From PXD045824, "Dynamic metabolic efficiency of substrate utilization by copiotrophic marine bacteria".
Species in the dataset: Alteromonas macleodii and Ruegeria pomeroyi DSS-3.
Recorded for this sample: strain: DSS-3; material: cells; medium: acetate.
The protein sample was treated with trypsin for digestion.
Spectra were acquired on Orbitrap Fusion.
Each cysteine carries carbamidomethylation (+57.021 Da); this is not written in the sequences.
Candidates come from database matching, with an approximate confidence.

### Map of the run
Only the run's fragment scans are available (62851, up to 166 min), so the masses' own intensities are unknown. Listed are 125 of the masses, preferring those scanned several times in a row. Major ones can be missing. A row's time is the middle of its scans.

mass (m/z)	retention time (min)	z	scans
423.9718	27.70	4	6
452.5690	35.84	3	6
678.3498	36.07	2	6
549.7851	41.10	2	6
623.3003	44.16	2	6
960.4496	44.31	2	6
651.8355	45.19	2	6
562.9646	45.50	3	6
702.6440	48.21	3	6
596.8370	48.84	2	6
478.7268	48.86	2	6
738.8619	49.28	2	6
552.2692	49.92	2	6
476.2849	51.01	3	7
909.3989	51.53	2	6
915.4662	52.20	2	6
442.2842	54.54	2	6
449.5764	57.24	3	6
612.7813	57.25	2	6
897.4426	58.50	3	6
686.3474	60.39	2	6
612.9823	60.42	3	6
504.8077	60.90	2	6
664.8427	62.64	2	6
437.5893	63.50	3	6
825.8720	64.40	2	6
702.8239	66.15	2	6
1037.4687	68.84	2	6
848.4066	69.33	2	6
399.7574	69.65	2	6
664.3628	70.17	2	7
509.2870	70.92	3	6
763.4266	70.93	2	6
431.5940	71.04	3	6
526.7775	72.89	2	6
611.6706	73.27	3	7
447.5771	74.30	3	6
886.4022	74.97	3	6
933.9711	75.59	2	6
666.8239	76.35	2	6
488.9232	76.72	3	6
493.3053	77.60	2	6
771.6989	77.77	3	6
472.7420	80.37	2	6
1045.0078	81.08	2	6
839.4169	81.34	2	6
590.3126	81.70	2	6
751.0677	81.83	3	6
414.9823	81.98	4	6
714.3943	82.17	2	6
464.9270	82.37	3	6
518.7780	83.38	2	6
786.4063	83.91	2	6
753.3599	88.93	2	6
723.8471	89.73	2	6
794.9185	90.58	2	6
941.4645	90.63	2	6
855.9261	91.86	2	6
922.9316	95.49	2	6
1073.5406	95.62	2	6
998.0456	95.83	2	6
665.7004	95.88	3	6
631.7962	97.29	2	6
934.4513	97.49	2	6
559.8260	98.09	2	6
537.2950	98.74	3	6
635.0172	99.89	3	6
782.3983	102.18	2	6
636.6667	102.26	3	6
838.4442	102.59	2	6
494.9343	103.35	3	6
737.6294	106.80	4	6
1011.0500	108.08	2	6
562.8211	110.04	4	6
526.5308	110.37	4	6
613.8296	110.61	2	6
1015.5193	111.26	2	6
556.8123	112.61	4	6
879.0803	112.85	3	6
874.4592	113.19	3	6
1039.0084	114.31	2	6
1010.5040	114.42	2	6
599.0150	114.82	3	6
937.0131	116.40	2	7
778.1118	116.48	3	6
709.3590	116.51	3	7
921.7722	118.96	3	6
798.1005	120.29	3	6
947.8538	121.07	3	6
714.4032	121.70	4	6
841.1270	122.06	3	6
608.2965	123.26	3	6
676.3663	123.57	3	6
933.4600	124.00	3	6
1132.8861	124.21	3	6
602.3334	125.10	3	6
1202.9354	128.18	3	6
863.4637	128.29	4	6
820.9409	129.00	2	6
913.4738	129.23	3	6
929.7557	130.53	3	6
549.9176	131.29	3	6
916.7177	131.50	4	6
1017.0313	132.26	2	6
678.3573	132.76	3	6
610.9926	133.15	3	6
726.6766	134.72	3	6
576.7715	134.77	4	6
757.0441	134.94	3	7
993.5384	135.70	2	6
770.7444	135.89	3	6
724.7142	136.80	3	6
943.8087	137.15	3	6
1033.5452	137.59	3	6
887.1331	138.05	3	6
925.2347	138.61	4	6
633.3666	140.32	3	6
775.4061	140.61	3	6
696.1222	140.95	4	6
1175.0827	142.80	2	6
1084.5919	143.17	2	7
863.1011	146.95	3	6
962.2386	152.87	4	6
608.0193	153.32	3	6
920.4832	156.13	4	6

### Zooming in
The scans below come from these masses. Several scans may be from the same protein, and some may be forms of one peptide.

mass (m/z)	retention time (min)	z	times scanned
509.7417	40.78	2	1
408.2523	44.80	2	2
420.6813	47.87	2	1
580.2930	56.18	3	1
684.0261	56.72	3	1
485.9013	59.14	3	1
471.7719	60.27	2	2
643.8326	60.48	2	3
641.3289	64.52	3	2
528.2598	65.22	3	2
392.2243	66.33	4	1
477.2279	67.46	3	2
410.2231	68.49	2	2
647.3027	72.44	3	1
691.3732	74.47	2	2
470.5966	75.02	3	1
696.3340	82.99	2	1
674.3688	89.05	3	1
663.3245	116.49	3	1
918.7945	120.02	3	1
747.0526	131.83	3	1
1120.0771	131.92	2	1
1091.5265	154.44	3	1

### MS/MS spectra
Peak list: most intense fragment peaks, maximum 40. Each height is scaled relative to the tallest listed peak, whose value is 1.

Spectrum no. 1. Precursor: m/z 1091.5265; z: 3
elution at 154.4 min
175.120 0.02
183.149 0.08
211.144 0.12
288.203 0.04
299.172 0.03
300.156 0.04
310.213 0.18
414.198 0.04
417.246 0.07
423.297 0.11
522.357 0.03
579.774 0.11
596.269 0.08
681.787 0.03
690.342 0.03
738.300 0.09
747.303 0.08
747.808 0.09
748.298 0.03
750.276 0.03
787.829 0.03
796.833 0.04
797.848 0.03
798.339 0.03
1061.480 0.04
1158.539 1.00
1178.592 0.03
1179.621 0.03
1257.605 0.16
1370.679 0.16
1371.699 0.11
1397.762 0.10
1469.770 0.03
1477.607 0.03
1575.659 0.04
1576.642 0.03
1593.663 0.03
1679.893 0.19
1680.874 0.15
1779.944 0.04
Interpretation: unknown

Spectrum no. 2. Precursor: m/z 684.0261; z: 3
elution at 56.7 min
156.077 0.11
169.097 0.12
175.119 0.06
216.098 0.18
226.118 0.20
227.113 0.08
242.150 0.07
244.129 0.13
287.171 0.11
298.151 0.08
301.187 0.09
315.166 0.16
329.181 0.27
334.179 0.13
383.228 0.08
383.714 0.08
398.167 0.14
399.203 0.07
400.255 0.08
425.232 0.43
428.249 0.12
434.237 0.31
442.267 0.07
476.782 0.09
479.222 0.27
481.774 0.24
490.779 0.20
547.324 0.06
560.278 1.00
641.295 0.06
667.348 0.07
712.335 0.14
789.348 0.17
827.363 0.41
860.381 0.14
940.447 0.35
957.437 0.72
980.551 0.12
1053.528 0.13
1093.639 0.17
Interpretation: KTGATAHVTLIPAGGDPGSGSR
Probability: 90%
Source protein: Lipoprotein (HW564_13470, A0A850LIV9)
Fragment ions: 560.278 = y6; 957.437 = y11; 425.232 = b9-H2O++; 434.237 = b9++; 479.222 = y11++; 481.774 = b10-H2O++; 226.118 = int(PAG); 490.779 = b10++; 789.348 = y9; 1093.639 = b11; 398.167 = int(PAGGD); 860.381 = y10; 244.129 = int(ATA); 334.179 = b7++; 980.551 = b10; 169.097 = int(PA); 287.171 = b3; 383.714 = b8++; 667.348 = b7; 547.324 = b11++; 175.119 = y1

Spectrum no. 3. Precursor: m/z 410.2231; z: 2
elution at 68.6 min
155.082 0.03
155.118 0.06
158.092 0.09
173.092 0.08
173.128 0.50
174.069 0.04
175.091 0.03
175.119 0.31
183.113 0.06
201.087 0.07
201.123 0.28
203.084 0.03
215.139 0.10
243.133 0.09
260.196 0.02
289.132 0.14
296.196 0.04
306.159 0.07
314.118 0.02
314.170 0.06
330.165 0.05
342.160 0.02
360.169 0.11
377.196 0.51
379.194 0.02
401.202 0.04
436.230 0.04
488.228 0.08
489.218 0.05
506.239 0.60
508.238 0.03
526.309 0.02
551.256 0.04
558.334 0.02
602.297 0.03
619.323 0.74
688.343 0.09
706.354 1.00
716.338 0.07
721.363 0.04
Interpretation: LSLEAMR
Probability: 99%
Source protein: Lipoprotein (HW564_13470, A0A850LIV9)
Fragment ions: 706.354 = y6; 619.323 = y5; 506.239 = y4; 377.196 = y3; 173.128 = a2; 175.119 = y1; 201.123 = b2; 289.132 = y2-NH3; 360.169 = y3-NH3; 215.139 = int(LE-CO); 243.133 = int(LE); 158.092 = y1-NH3; 688.343 = y6-H2O; 488.228 = y4-H2O; 173.092 = int(EA-CO); 306.159 = y2; 201.087 = int(EA); 183.113 = b2-H2O; 314.170 = int(LEA); 330.165 = int(SLE); 401.202 = int(SLEA); 296.196 = b3-H2O; 203.084 = int(AM); 175.091 = int(AM-CO); 602.297 = y5-NH3

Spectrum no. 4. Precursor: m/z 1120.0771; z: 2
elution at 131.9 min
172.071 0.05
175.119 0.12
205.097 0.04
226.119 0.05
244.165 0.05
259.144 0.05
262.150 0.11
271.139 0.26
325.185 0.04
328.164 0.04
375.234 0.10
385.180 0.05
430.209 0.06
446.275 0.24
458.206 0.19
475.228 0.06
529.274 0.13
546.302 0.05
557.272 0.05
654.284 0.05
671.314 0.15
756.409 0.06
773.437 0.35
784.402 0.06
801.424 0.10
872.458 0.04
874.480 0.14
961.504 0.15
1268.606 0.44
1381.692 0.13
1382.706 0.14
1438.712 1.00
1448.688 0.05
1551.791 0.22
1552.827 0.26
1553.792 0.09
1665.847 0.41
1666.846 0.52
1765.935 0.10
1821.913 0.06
Interpretation: FGVNGVNIGLFCSTPMVALSR
Probability: 90%
Source protein: Enoyl-CoA hydratase domain-containing protein 3, mitochondrial (SPO1687, Q5LSS9)
Fragment ions: 1438.712 = y13; 1666.846 = y15 isotope; 1268.606 = y11; 1665.847 = y15; 773.437 = y7; 271.139 = int(GVN); 446.275 = y4; 1551.791 = y14; 458.206 = b5-NH3; 961.504 = y9; 671.314 = b7-NH3; 1382.706 = y12 isotope; 874.480 = y8; 1381.692 = y12; 175.119 = y1; 262.150 = y2; 801.424 = b8; 375.234 = y3; 1821.913 = y17; 475.228 = b5; 756.409 = y7-NH3; 784.402 = b8-NH3; 1448.688 = b14-H2O; 557.272 = b6-NH3; 385.180 = int(NGVN); 172.071 = int(NG); 205.097 = b2

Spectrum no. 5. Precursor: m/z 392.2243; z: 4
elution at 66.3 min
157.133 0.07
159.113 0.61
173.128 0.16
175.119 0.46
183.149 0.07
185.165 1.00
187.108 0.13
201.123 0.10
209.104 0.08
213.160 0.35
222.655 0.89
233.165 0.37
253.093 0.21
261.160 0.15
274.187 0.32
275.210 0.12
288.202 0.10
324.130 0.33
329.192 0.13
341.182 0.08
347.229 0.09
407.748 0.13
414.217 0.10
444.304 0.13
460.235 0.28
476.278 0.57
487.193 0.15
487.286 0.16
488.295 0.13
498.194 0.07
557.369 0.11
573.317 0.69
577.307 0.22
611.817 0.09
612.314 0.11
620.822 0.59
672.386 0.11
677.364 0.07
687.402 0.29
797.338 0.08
Interpretation: IVLSSDHAAIDLRR
Probability: 99%
Source protein: Ribose 5-phosphate isomerase B (rpiB, Q5LNM3)
Fragment ions: 185.165 = a2; 222.655 = y3++; 620.822 = y11++; 476.278 = y8++; 175.119 = y1; 213.160 = b2; 324.130 = int(DHA); 577.307 = y10++; 253.093 = int(DH); 173.128 = int(LS-CO); 407.748 = y7++; 444.304 = y3; 612.314 = y11-NH3++; 414.217 = y11+++; 201.123 = int(LS); 611.817 = y11-H2O++; 209.104 = int(HA); 677.364 = y12++

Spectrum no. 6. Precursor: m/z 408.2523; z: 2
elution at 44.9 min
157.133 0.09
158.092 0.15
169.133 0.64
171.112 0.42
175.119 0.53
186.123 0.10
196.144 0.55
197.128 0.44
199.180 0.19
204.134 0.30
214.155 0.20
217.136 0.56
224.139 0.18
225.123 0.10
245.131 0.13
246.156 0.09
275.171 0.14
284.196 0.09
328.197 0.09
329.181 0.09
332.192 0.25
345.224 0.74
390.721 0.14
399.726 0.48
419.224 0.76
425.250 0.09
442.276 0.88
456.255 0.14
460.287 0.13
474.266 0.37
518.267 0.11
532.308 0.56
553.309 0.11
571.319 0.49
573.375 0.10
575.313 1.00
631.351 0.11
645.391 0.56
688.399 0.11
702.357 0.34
Interpretation: AVILSGAGK
Probability: 99%
Source protein: Enoyl-CoA hydratase domain-containing protein 3, mitochondrial (SPO1687, Q5LSS9)
Fragment ions: 419.224 = y5; 645.391 = y7; 532.308 = y6; 171.112 = b2; 204.134 = y2; 332.192 = y4; 275.171 = y3; 186.123 = y2-H2O; 329.181 = int(LSGA); 284.196 = b3
Probable second peptide in the scan: QLTEGLR, charge 2, m/z 408.73; its peaks: 175.119 = y1; 345.224 = y3; 474.266 = y4; 575.313 = y5; 688.399 = y6

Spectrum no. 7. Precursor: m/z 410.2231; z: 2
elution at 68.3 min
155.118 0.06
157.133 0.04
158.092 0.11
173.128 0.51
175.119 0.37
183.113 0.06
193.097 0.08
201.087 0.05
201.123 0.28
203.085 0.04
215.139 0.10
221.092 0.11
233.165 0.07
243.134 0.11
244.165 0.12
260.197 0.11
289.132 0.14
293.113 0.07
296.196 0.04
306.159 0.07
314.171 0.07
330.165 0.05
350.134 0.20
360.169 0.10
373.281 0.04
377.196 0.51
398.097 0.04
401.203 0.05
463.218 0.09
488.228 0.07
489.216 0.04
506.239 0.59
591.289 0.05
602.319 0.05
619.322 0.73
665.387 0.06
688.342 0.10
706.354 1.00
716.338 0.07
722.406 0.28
The same precursor as scan 3 and at about the same time. Recurring here: that scan's b2, y1, y2, y3, y4, y5 and y6.
Interpretation: LSLEAMR
Probability: 99%
Source protein: Lipoprotein (HW564_13470, A0A850LIV9)
Fragment ions: 706.354 = y6; 619.322 = y5; 506.239 = y4; 173.128 = a2; 377.196 = y3; 175.119 = y1; 201.123 = b2; 289.132 = y2-NH3; 158.092 = y1-NH3; 243.134 = int(LE); 360.169 = y3-NH3; 215.139 = int(LE-CO); 688.342 = y6-H2O; 314.171 = int(LEA); 488.228 = y4-H2O; 306.159 = y2; 183.113 = b2-H2O; 330.165 = int(SLE); 401.203 = int(SLEA); 201.087 = int(EA); 296.196 = b3-H2O; 489.216 = y4-NH3; 203.085 = int(AM)

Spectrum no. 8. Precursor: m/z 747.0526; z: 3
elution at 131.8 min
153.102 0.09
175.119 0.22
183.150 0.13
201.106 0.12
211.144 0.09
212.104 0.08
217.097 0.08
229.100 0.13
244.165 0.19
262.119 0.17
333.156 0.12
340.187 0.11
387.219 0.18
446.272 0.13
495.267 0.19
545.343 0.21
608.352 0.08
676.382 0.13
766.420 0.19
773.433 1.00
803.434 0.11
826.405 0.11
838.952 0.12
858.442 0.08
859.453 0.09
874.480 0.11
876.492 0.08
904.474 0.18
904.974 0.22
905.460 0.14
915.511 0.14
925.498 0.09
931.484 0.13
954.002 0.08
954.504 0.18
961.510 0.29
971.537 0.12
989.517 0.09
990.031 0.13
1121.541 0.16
Same neutral mass as scan 4, in a different charge state and at about the same time. Shared peaks include scan 4's y1, y4, y7, y8 and y9.
Interpretation: FGVNGVNIGLFCSTPMVALSR
Probability: 99%
Source protein: Enoyl-CoA hydratase domain-containing protein 3, mitochondrial (SPO1687, Q5LSS9)
Fragment ions: 773.433 = y7; 961.510 = y9; 175.119 = y1; 545.343 = y5; 387.219 = y7++; 954.504 = b10-NH3; 1121.541 = y10; 446.272 = y4; 676.382 = y6; 229.100 = int(PM); 201.106 = int(PM-CO); 971.537 = b10; 874.480 = y8; 858.442 = b9

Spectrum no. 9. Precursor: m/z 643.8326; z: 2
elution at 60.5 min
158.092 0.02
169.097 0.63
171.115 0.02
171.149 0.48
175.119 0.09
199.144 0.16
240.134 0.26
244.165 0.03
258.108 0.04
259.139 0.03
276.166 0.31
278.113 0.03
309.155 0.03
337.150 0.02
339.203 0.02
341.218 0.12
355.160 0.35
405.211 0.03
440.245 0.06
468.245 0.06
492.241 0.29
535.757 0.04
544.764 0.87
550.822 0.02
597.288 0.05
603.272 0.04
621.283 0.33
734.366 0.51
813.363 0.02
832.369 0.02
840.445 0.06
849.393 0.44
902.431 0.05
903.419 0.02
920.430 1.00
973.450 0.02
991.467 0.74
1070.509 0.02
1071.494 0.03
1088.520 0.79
Interpretation: VVPAADLESETR
Probability: 99%
Source protein: Enoyl-CoA hydratase domain-containing protein 3, mitochondrial (SPO1687, Q5LSS9)
Fragment ions: 920.430 = y8; 544.764 = y10++; 1088.520 = y10; 991.467 = y9; 169.097 = int(PA); 734.366 = y6; 171.149 = a2; 849.393 = y7; 355.160 = int(PAAD); 621.283 = y5; 276.166 = y2; 492.241 = y4; 240.134 = int(PAA); 199.144 = b2; 175.119 = y1; 468.245 = int(PAADL); 597.288 = int(PAADLE); 535.757 = y10-H2O++; 258.108 = int(AAD); 603.272 = y5-H2O; 259.139 = y2-NH3; 405.211 = y3; 1071.494 = y10-NH3; 973.450 = y9-H2O; 158.092 = y1-NH3; 339.203 = int(VPAA); 832.369 = y7-NH3; 1070.509 = y10-H2O

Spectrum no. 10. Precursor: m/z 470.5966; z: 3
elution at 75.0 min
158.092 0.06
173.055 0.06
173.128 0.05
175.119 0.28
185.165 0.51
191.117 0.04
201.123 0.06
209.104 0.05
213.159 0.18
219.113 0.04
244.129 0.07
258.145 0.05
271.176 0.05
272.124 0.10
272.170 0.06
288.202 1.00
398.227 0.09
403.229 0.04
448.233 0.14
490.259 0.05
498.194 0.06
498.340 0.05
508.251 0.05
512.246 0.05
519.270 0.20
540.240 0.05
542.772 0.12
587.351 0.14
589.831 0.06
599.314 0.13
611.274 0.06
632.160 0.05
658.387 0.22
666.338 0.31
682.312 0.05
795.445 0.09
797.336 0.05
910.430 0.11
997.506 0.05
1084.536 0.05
Relative to scan 5, this peptide measures about 156.10 Da lighter. The peaks in common include scan 5's b2 and y1. Shifted by that mass, divided by the ion's charge: that scan's y3 to 288.202 (y2 here), y8++ to 398.227 (y7++ here), y11++ to 542.772 (y10++ here), y12++ to 599.314 (y11++ here).
Interpretation: IVLSSDHAAIDLR
Probability: 99%
Source protein: Ribose 5-phosphate isomerase B (rpiB, Q5LNM3)
Fragment ions: 288.202 = y2; 185.165 = a2; 175.119 = y1; 658.387 = y6; 213.159 = b2; 587.351 = y5; 599.314 = y11++; 542.772 = y10++; 795.445 = y7; 398.227 = y7++; 201.123 = int(LS); 158.092 = y1-NH3; 1084.536 = y10; 271.176 = y2-NH3; 173.128 = int(LS-CO); 997.506 = y9; 209.104 = int(HA); 403.229 = y3
Probable second peptide in the scan: DGVFAAAMR, charge 2, m/z 469.23; its peaks: 173.055 = b2; 272.124 = b3; 448.233 = y4; 519.270 = y5; 666.338 = y6

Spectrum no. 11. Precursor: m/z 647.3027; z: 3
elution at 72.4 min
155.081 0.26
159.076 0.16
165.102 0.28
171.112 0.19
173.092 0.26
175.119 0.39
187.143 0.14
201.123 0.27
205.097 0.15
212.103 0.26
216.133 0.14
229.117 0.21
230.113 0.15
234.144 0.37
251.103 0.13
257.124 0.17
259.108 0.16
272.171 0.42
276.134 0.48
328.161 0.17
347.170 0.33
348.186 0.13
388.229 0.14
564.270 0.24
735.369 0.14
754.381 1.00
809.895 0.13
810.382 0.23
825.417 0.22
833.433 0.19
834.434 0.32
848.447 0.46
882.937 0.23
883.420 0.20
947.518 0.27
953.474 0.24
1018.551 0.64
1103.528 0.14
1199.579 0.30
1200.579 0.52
Interpretation: unknown

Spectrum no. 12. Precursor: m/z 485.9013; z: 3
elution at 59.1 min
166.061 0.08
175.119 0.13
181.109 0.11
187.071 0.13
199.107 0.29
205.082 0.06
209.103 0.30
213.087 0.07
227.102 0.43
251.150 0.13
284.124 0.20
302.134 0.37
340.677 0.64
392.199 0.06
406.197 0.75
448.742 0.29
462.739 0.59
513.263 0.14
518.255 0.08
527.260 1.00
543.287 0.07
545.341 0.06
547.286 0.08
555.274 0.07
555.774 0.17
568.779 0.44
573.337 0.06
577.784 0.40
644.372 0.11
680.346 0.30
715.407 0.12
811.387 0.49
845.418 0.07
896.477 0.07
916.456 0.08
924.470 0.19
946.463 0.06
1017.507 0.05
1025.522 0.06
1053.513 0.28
Interpretation: HATRVDMIETPEG
Probability: 99%
Source protein: Ribose 5-phosphate isomerase B (rpiB, Q5LNM3)
Fragment ions: 527.260 = b9++; 406.197 = b7++; 340.677 = b6++; 462.739 = b8++; 811.387 = b7; 568.779 = b10-H2O++; 227.102 = int(PE); 577.784 = b10++; 302.134 = y3; 680.346 = b6; 209.103 = b2; 199.107 = int(TP); 1053.513 = b9; 284.124 = y3-H2O; 924.470 = b8; 187.071 = y2-H2O; 181.109 = a2; 518.255 = b9-H2O++; 896.477 = a8; 205.082 = y2; 1025.522 = a9

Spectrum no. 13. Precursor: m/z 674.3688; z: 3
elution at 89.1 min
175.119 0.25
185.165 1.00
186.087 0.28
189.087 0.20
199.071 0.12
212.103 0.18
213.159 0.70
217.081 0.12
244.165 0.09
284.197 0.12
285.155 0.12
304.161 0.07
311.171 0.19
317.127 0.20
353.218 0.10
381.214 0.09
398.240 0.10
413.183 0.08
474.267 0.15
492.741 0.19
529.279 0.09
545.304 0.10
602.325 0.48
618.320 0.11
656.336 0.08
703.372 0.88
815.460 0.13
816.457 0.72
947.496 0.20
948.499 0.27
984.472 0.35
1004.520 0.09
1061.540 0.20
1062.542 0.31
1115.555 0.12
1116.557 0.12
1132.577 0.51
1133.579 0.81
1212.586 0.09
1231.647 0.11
Interpretation: not identified
A peptide near this m/z would explain some peaks: LVANMLTGAGIER, charge 2, m/z 672.87; its peaks: 175.119 = y1; 213.159 = b2; 284.197 = b3; 304.161 = y2; 398.240 = b4; 474.267 = y4; 529.279 = b5; 545.304 = y5; 602.325 = y6; 703.372 = y7; 816.457 = y8; 947.496 = y9; 1061.540 = y10; 1132.577 = y11; 1231.647 = y12

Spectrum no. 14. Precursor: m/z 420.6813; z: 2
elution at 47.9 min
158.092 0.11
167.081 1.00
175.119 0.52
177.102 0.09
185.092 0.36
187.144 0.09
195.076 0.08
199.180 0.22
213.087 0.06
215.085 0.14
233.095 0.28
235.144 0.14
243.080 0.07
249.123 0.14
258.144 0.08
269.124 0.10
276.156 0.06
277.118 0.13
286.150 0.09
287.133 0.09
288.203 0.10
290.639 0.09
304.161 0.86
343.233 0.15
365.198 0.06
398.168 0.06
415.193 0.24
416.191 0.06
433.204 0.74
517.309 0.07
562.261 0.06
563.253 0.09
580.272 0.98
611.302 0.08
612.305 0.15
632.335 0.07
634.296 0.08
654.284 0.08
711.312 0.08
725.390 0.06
Interpretation: no reliable match

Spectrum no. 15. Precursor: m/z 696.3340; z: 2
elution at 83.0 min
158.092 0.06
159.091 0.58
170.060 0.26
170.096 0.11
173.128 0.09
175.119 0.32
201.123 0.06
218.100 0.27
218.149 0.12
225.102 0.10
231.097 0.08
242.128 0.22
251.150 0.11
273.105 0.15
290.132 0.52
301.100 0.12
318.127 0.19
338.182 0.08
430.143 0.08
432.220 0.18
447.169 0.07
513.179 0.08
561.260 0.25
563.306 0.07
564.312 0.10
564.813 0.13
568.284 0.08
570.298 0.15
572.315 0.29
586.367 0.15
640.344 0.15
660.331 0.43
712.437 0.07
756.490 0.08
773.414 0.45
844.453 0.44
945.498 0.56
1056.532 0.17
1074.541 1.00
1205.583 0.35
Interpretation: WMETALVEQER
Probability: 99%
Source protein: Lipoprotein (HW564_13470, A0A850LIV9)
Fragment ions: 1074.541 = y9; 159.091 = imm(W); 945.498 = y8; 290.132 = a2; 773.414 = y6; 844.453 = y7; 660.331 = y5; 1205.583 = y10; 175.119 = y1; 561.260 = y4; 318.127 = b2; 432.220 = y3; 1056.532 = y9-H2O; 231.097 = int(ET); 447.169 = b3; 158.092 = y1-NH3

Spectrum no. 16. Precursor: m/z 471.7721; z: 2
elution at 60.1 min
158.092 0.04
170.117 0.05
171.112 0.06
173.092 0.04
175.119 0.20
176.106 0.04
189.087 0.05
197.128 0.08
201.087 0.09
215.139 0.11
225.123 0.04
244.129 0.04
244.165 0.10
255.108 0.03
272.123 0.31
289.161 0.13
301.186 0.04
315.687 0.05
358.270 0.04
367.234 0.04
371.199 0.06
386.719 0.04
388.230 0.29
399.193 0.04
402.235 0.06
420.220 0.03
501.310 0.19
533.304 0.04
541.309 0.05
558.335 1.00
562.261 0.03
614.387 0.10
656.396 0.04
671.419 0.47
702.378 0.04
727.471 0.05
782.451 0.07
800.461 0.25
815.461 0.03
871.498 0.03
Interpretation: AAELGLVNR
Probability: 99%
Source protein: Enoyl-CoA hydratase domain-containing protein 3, mitochondrial (SPO1687, Q5LSS9)
Fragment ions: 558.335 = y5; 671.419 = y6; 272.123 = b3; 388.230 = y3; 800.461 = y7; 175.119 = y1; 501.310 = y4; 289.161 = y2; 201.087 = int(AE); 782.451 = y7-H2O; 171.112 = int(LG); 371.199 = y3-NH3; 541.309 = y5-NH3; 173.092 = int(AE-CO); 244.129 = a3; 158.092 = y1-NH3; 871.498 = y8

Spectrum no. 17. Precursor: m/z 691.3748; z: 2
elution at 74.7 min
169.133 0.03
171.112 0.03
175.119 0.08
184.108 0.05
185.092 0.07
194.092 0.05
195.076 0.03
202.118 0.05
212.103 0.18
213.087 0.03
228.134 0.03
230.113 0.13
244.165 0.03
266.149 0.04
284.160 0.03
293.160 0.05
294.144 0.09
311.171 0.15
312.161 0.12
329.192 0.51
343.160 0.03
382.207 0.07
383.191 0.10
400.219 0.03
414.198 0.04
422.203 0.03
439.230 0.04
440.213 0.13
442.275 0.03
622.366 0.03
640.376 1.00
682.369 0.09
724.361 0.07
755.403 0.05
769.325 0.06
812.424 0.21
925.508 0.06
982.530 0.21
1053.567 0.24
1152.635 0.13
Interpretation: QTVAGLGDPTIPGR
Probability: 99%
Source protein: Lipoprotein (HW564_13470, A0A850LIV9)
Fragment ions: 640.376 = y6; 329.192 = y3; 812.424 = y8; 982.530 = y10; 212.103 = b2-H2O; 311.171 = b3-H2O; 440.213 = b5-NH3; 230.113 = b2; 1152.635 = y12; 383.191 = b4-NH3; 682.369 = precursor-H2O++; 175.119 = y1; 724.361 = b8-H2O; 382.207 = b4-H2O; 925.508 = y9; 202.118 = a2; 755.403 = y7; 439.230 = b5-H2O; 171.112 = int(VA); 343.160 = int(GLGD); 442.275 = y4; 228.134 = int(VAG); 213.087 = b2-NH3; 622.366 = y6-H2O; 400.219 = b4

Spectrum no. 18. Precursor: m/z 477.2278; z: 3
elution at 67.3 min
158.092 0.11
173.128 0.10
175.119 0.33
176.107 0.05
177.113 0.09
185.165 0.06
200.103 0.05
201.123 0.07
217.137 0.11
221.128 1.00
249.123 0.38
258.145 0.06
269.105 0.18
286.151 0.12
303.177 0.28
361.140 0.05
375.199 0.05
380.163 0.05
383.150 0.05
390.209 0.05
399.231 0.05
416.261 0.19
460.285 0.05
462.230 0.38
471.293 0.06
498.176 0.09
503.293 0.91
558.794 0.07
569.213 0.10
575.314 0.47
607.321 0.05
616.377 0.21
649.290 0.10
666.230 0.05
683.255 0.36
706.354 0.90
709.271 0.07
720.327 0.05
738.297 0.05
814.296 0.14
Interpretation: MHNDANMLSLGAR
Probability: 70%
Runners-up: MHNDANMLSIGAR (25%)
Source protein: Ribose 5-phosphate isomerase B (rpiB, Q5LNM3)
Fragment ions under the best match: 503.293 = y5; 683.255 = b6; 175.119 = y1; 303.177 = y3; 616.377 = y6; 416.261 = y4; 269.105 = b2; 814.296 = b7; 286.151 = y3-NH3; 158.092 = y1-NH3; 173.128 = int(LS-CO); 569.213 = b5; 498.176 = b4; 201.123 = int(LS); 258.145 = int(SLG); 666.230 = b6-NH3; 383.150 = b3; 399.231 = y4-NH3

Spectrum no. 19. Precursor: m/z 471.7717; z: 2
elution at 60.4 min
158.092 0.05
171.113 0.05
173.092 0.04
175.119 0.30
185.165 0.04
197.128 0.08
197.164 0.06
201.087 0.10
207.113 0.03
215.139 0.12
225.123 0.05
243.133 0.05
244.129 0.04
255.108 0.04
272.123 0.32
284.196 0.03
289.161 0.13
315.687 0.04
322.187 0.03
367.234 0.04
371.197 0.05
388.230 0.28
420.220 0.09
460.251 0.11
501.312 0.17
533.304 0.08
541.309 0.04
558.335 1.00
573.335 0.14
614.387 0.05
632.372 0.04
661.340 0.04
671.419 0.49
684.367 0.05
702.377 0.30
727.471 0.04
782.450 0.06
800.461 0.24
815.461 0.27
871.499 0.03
The same precursor as scan 16 and at about the same time. The peaks in common include that scan's y1, y2, y3, y4, y5, y6, y7 and y8.
Interpretation: AAELGLVNR
Probability: 99%
Source protein: Enoyl-CoA hydratase domain-containing protein 3, mitochondrial (SPO1687, Q5LSS9)
Fragment ions: 558.335 = y5; 671.419 = y6; 272.123 = b3; 175.119 = y1; 388.230 = y3; 800.461 = y7; 501.312 = y4; 289.161 = y2; 215.139 = int(EL-CO); 201.087 = int(AE); 782.450 = y7-H2O; 158.092 = y1-NH3; 243.133 = int(EL); 171.113 = int(LG); 225.123 = int(EL-H2O); 541.309 = y5-NH3; 173.092 = int(AE-CO); 244.129 = a3; 284.196 = int(LGL); 871.499 = y8

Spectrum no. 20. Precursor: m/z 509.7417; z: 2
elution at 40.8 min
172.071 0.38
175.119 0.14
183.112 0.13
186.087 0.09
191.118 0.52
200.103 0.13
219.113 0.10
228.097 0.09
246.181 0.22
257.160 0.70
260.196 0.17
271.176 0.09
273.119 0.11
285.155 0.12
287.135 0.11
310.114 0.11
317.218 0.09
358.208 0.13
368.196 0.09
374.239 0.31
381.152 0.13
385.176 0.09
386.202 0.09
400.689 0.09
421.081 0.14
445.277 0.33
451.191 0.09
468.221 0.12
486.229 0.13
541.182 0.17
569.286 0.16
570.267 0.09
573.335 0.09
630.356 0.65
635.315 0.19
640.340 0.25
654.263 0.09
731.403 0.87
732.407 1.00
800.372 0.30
Interpretation: AFCAGHDLK
Probability: 99%
Source protein: Enoyl-CoA hydratase domain-containing protein 3, mitochondrial (SPO1687, Q5LSS9)
Fragment ions: 191.118 = a2; 800.372 = y7; 640.340 = y6; 260.196 = y2; 285.155 = y5++; 219.113 = b2; 400.689 = y7++
Probable second peptide in the scan: GGGLTGQAGAVK, charge 2, m/z 508.28; its peaks: 172.071 = b3; 246.181 = y2; 317.218 = y3; 374.239 = y4; 386.202 = b5; 445.277 = y5; 573.335 = y6; 630.356 = y7; 731.403 = y8

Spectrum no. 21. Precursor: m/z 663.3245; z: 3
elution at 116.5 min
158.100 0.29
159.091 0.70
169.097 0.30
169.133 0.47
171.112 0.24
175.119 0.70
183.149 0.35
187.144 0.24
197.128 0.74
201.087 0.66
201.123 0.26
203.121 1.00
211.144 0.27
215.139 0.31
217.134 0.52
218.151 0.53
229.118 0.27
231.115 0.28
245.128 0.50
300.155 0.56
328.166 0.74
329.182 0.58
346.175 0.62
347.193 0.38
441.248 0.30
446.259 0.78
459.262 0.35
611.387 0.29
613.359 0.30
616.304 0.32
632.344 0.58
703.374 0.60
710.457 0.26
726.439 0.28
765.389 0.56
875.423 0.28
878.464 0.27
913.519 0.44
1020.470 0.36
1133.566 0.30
Interpretation: no reliable match

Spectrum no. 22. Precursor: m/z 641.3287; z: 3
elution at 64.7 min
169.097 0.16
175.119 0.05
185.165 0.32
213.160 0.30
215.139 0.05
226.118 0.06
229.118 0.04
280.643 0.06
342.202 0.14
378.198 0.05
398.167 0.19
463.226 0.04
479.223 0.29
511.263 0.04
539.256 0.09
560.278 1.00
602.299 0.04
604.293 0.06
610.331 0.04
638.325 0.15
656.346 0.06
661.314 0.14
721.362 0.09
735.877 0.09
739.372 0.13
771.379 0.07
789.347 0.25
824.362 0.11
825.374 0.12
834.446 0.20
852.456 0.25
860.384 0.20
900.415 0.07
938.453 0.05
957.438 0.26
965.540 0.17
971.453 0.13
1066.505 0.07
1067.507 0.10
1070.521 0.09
Compared with scan 2, this peptide measures about 128.09 Da lighter. Shared peaks include that scan's y1, y6, y9, y10, y11 and y11++. Shifted by that mass: that scan's b7 to 539.256 (b6 here), b10 to 852.456 (b9 here), b11 to 965.540 (b10 here).
Interpretation: TGATAHVTLIPAGGDPGSGSR
Probability: 99%
Source protein: Lipoprotein (HW564_13470, A0A850LIV9)
Fragment ions: 560.278 = y6; 479.223 = y11++; 957.438 = y11; 852.456 = b9; 789.347 = y9; 860.384 = y10; 834.446 = b9-H2O; 398.167 = int(PAGGD); 965.540 = b10; 169.097 = int(PA); 638.325 = b7; 739.372 = b8; 721.362 = b8-H2O; 539.256 = b6; 1070.521 = y12; 280.643 = y6++; 226.118 = int(PAG); 175.119 = y1; 215.139 = int(TL); 463.226 = y5; 610.331 = a7; 511.263 = a6
Probable second peptide in the scan: IVEIYGPESSGK, charge 2, m/z 639.83; its peaks: 213.160 = b2; 342.202 = b3; 378.198 = y4; 604.293 = y6; 661.314 = y7; 1066.505 = y10

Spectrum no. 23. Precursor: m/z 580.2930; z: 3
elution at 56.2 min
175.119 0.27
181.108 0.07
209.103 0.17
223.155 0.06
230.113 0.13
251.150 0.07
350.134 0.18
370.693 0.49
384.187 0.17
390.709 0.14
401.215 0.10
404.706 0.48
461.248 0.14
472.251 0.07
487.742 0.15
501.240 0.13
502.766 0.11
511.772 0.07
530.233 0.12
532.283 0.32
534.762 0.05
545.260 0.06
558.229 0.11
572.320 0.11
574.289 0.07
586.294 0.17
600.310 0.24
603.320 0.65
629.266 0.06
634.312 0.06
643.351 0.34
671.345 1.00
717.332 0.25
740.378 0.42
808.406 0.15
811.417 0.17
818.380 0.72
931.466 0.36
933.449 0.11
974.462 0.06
Interpretation: RDTGAVAHLTMNAPER
Probability: 99%
Source protein: Enoyl-CoA hydratase domain-containing protein 3, mitochondrial (SPO1687, Q5LSS9)
Fragment ions: 671.345 = b7; 818.380 = y7; 404.706 = b8++; 931.466 = y8; 643.351 = a7; 175.119 = y1; 717.332 = y6; 600.310 = b6; 209.103 = int(AH); 586.294 = y5; 384.187 = y3-NH3; 808.406 = b8; 461.248 = b9++; 230.113 = int(TGA); 501.240 = b5; 502.766 = b10-H2O++; 401.215 = y3; 511.772 = b10++; 181.108 = int(AH-CO); 251.150 = int(HL); 472.251 = y4; 574.289 = precursor-H2O+++; 223.155 = int(HL-CO); 634.312 = b12++; 534.762 = y9++

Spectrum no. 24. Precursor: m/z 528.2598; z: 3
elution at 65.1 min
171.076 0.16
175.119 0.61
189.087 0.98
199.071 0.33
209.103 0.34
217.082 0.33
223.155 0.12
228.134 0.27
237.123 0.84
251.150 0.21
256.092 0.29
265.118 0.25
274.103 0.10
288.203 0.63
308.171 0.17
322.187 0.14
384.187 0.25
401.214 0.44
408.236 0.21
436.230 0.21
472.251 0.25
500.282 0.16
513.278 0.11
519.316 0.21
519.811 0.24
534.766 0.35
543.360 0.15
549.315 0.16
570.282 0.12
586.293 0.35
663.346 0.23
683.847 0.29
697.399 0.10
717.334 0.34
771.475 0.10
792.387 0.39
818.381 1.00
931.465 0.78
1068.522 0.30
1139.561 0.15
Compared with scan 23, this peptide measures about 156.10 Da lighter. Shared peaks include scan 23's y1, y3, y4, y5, y6, y7, y8 and y9++.
Interpretation: DTGAVAHLTMNAPER
Probability: 99%
Source protein: Enoyl-CoA hydratase domain-containing protein 3, mitochondrial (SPO1687, Q5LSS9)
Fragment ions: 818.381 = y7; 189.087 = a2; 931.465 = y8; 175.119 = y1; 401.214 = y3; 534.766 = y9++; 586.293 = y5; 717.334 = y6; 209.103 = int(AH); 199.071 = b2-H2O; 217.082 = b2; 1068.522 = y9; 256.092 = b3-H2O; 683.847 = y13++; 228.134 = int(GAV); 384.187 = y3-NH3; 472.251 = y4; 251.150 = int(HL); 308.171 = int(VAH); 1139.561 = y10; 322.187 = int(AHL); 223.155 = int(HL-CO); 570.282 = y10++; 274.103 = b3

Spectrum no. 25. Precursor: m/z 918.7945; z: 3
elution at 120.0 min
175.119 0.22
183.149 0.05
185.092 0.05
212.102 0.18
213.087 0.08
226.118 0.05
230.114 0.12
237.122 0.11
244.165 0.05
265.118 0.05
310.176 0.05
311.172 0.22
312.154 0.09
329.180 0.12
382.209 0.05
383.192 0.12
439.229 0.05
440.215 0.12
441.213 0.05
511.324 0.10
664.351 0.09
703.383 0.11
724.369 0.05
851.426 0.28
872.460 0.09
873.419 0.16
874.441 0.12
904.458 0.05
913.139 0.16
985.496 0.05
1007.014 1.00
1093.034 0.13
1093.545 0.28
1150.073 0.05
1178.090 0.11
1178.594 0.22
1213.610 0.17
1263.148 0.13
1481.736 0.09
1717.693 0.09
Interpretation: QTVAGLGDPTIPGRWMETALVEQER
Probability: 90%
Source protein: Lipoprotein (HW564_13470, A0A850LIV9)
Fragment ions: 1007.014 = y17++; 851.426 = y14++; 1093.545 = y19++ isotope; 1178.594 = y21++ isotope; 311.172 = b3-H2O; 175.119 = y1; 212.102 = b2-H2O; 1213.610 = y22++; 1093.034 = y19++; 1263.148 = y23++; 383.192 = b4-NH3; 440.215 = b5-NH3; 329.180 = b3; 230.114 = b2; 1178.090 = y21++; 312.154 = b3-NH3; 213.087 = b2-NH3; 382.209 = b4-H2O; 439.229 = b5-H2O; 724.369 = b8-H2O

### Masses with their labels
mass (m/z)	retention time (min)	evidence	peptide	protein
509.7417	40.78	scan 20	AFCAGHDLK	Enoyl-CoA hydratase domain-containing protein 3, mitochondrial (Q5LSS9)
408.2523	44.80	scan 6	AVILSGAGK	Enoyl-CoA hydratase domain-containing protein 3, mitochondrial (Q5LSS9)
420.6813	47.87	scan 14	unlabelled	-
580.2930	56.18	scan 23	RDTGAVAHLTMNAPER	Enoyl-CoA hydratase domain-containing protein 3, mitochondrial (Q5LSS9)
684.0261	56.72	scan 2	KTGATAHVTLIPAGGDPGSGSR	Lipoprotein (A0A850LIV9)
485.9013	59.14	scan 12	HATRVDMIETPEG	rpiB
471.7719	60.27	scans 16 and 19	AAELGLVNR	Enoyl-CoA hydratase domain-containing protein 3, mitochondrial (Q5LSS9)
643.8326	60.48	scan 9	VVPAADLESETR	Enoyl-CoA hydratase domain-containing protein 3, mitochondrial (Q5LSS9)
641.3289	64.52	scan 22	TGATAHVTLIPAGGDPGSGSR	Lipoprotein (A0A850LIV9)
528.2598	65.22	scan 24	DTGAVAHLTMNAPER	Enoyl-CoA hydratase domain-containing protein 3, mitochondrial (Q5LSS9)
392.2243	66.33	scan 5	IVLSSDHAAIDLRR	rpiB
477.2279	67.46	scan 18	MHNDANMLSLGAR (I or L uncertain)	rpiB
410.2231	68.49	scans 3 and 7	LSLEAMR	Lipoprotein (A0A850LIV9)
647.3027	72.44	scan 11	unlabelled	-
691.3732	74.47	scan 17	QTVAGLGDPTIPGR	Lipoprotein (A0A850LIV9)
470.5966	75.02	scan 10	IVLSSDHAAIDLR	rpiB
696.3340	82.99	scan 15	WMETALVEQER	Lipoprotein (A0A850LIV9)
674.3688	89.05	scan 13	unlabelled	-
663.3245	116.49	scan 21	unlabelled	-
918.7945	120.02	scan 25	QTVAGLGDPTIPGRWMETALVEQER	Lipoprotein (A0A850LIV9)
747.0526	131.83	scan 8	FGVNGVNIGLFCSTPMVALSR	Enoyl-CoA hydratase domain-containing protein 3, mitochondrial (Q5LSS9)
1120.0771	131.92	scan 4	FGVNGVNIGLFCSTPMVALSR	Enoyl-CoA hydratase domain-containing protein 3, mitochondrial (Q5LSS9)
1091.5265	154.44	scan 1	unlabelled	-

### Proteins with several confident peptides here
- Scans 2, 3, 7, 15, 17, 22 and 25: 6 peptides of Lipoprotein (HW564_13470, A0A850LIV9). These scans cover residues 76-100 and 108-136 of its 153 residues.
- Scans 4, 6, 8, 9, 16, 19, 20, 23 and 24: 7 peptides of Enoyl-CoA hydratase domain-containing protein 3, mitochondrial (SPO1687, Q5LSS9). These scans cover residues 7-22, 49-66, 133-153 and 175-195 of its 261 residues.
- Scans 5, 10, 12 and 18: 4 peptides of Ribose 5-phosphate isomerase B (rpiB, Q5LNM3). These scans cover residues 7-20, 101-113 and 137-149 of its 149 residues.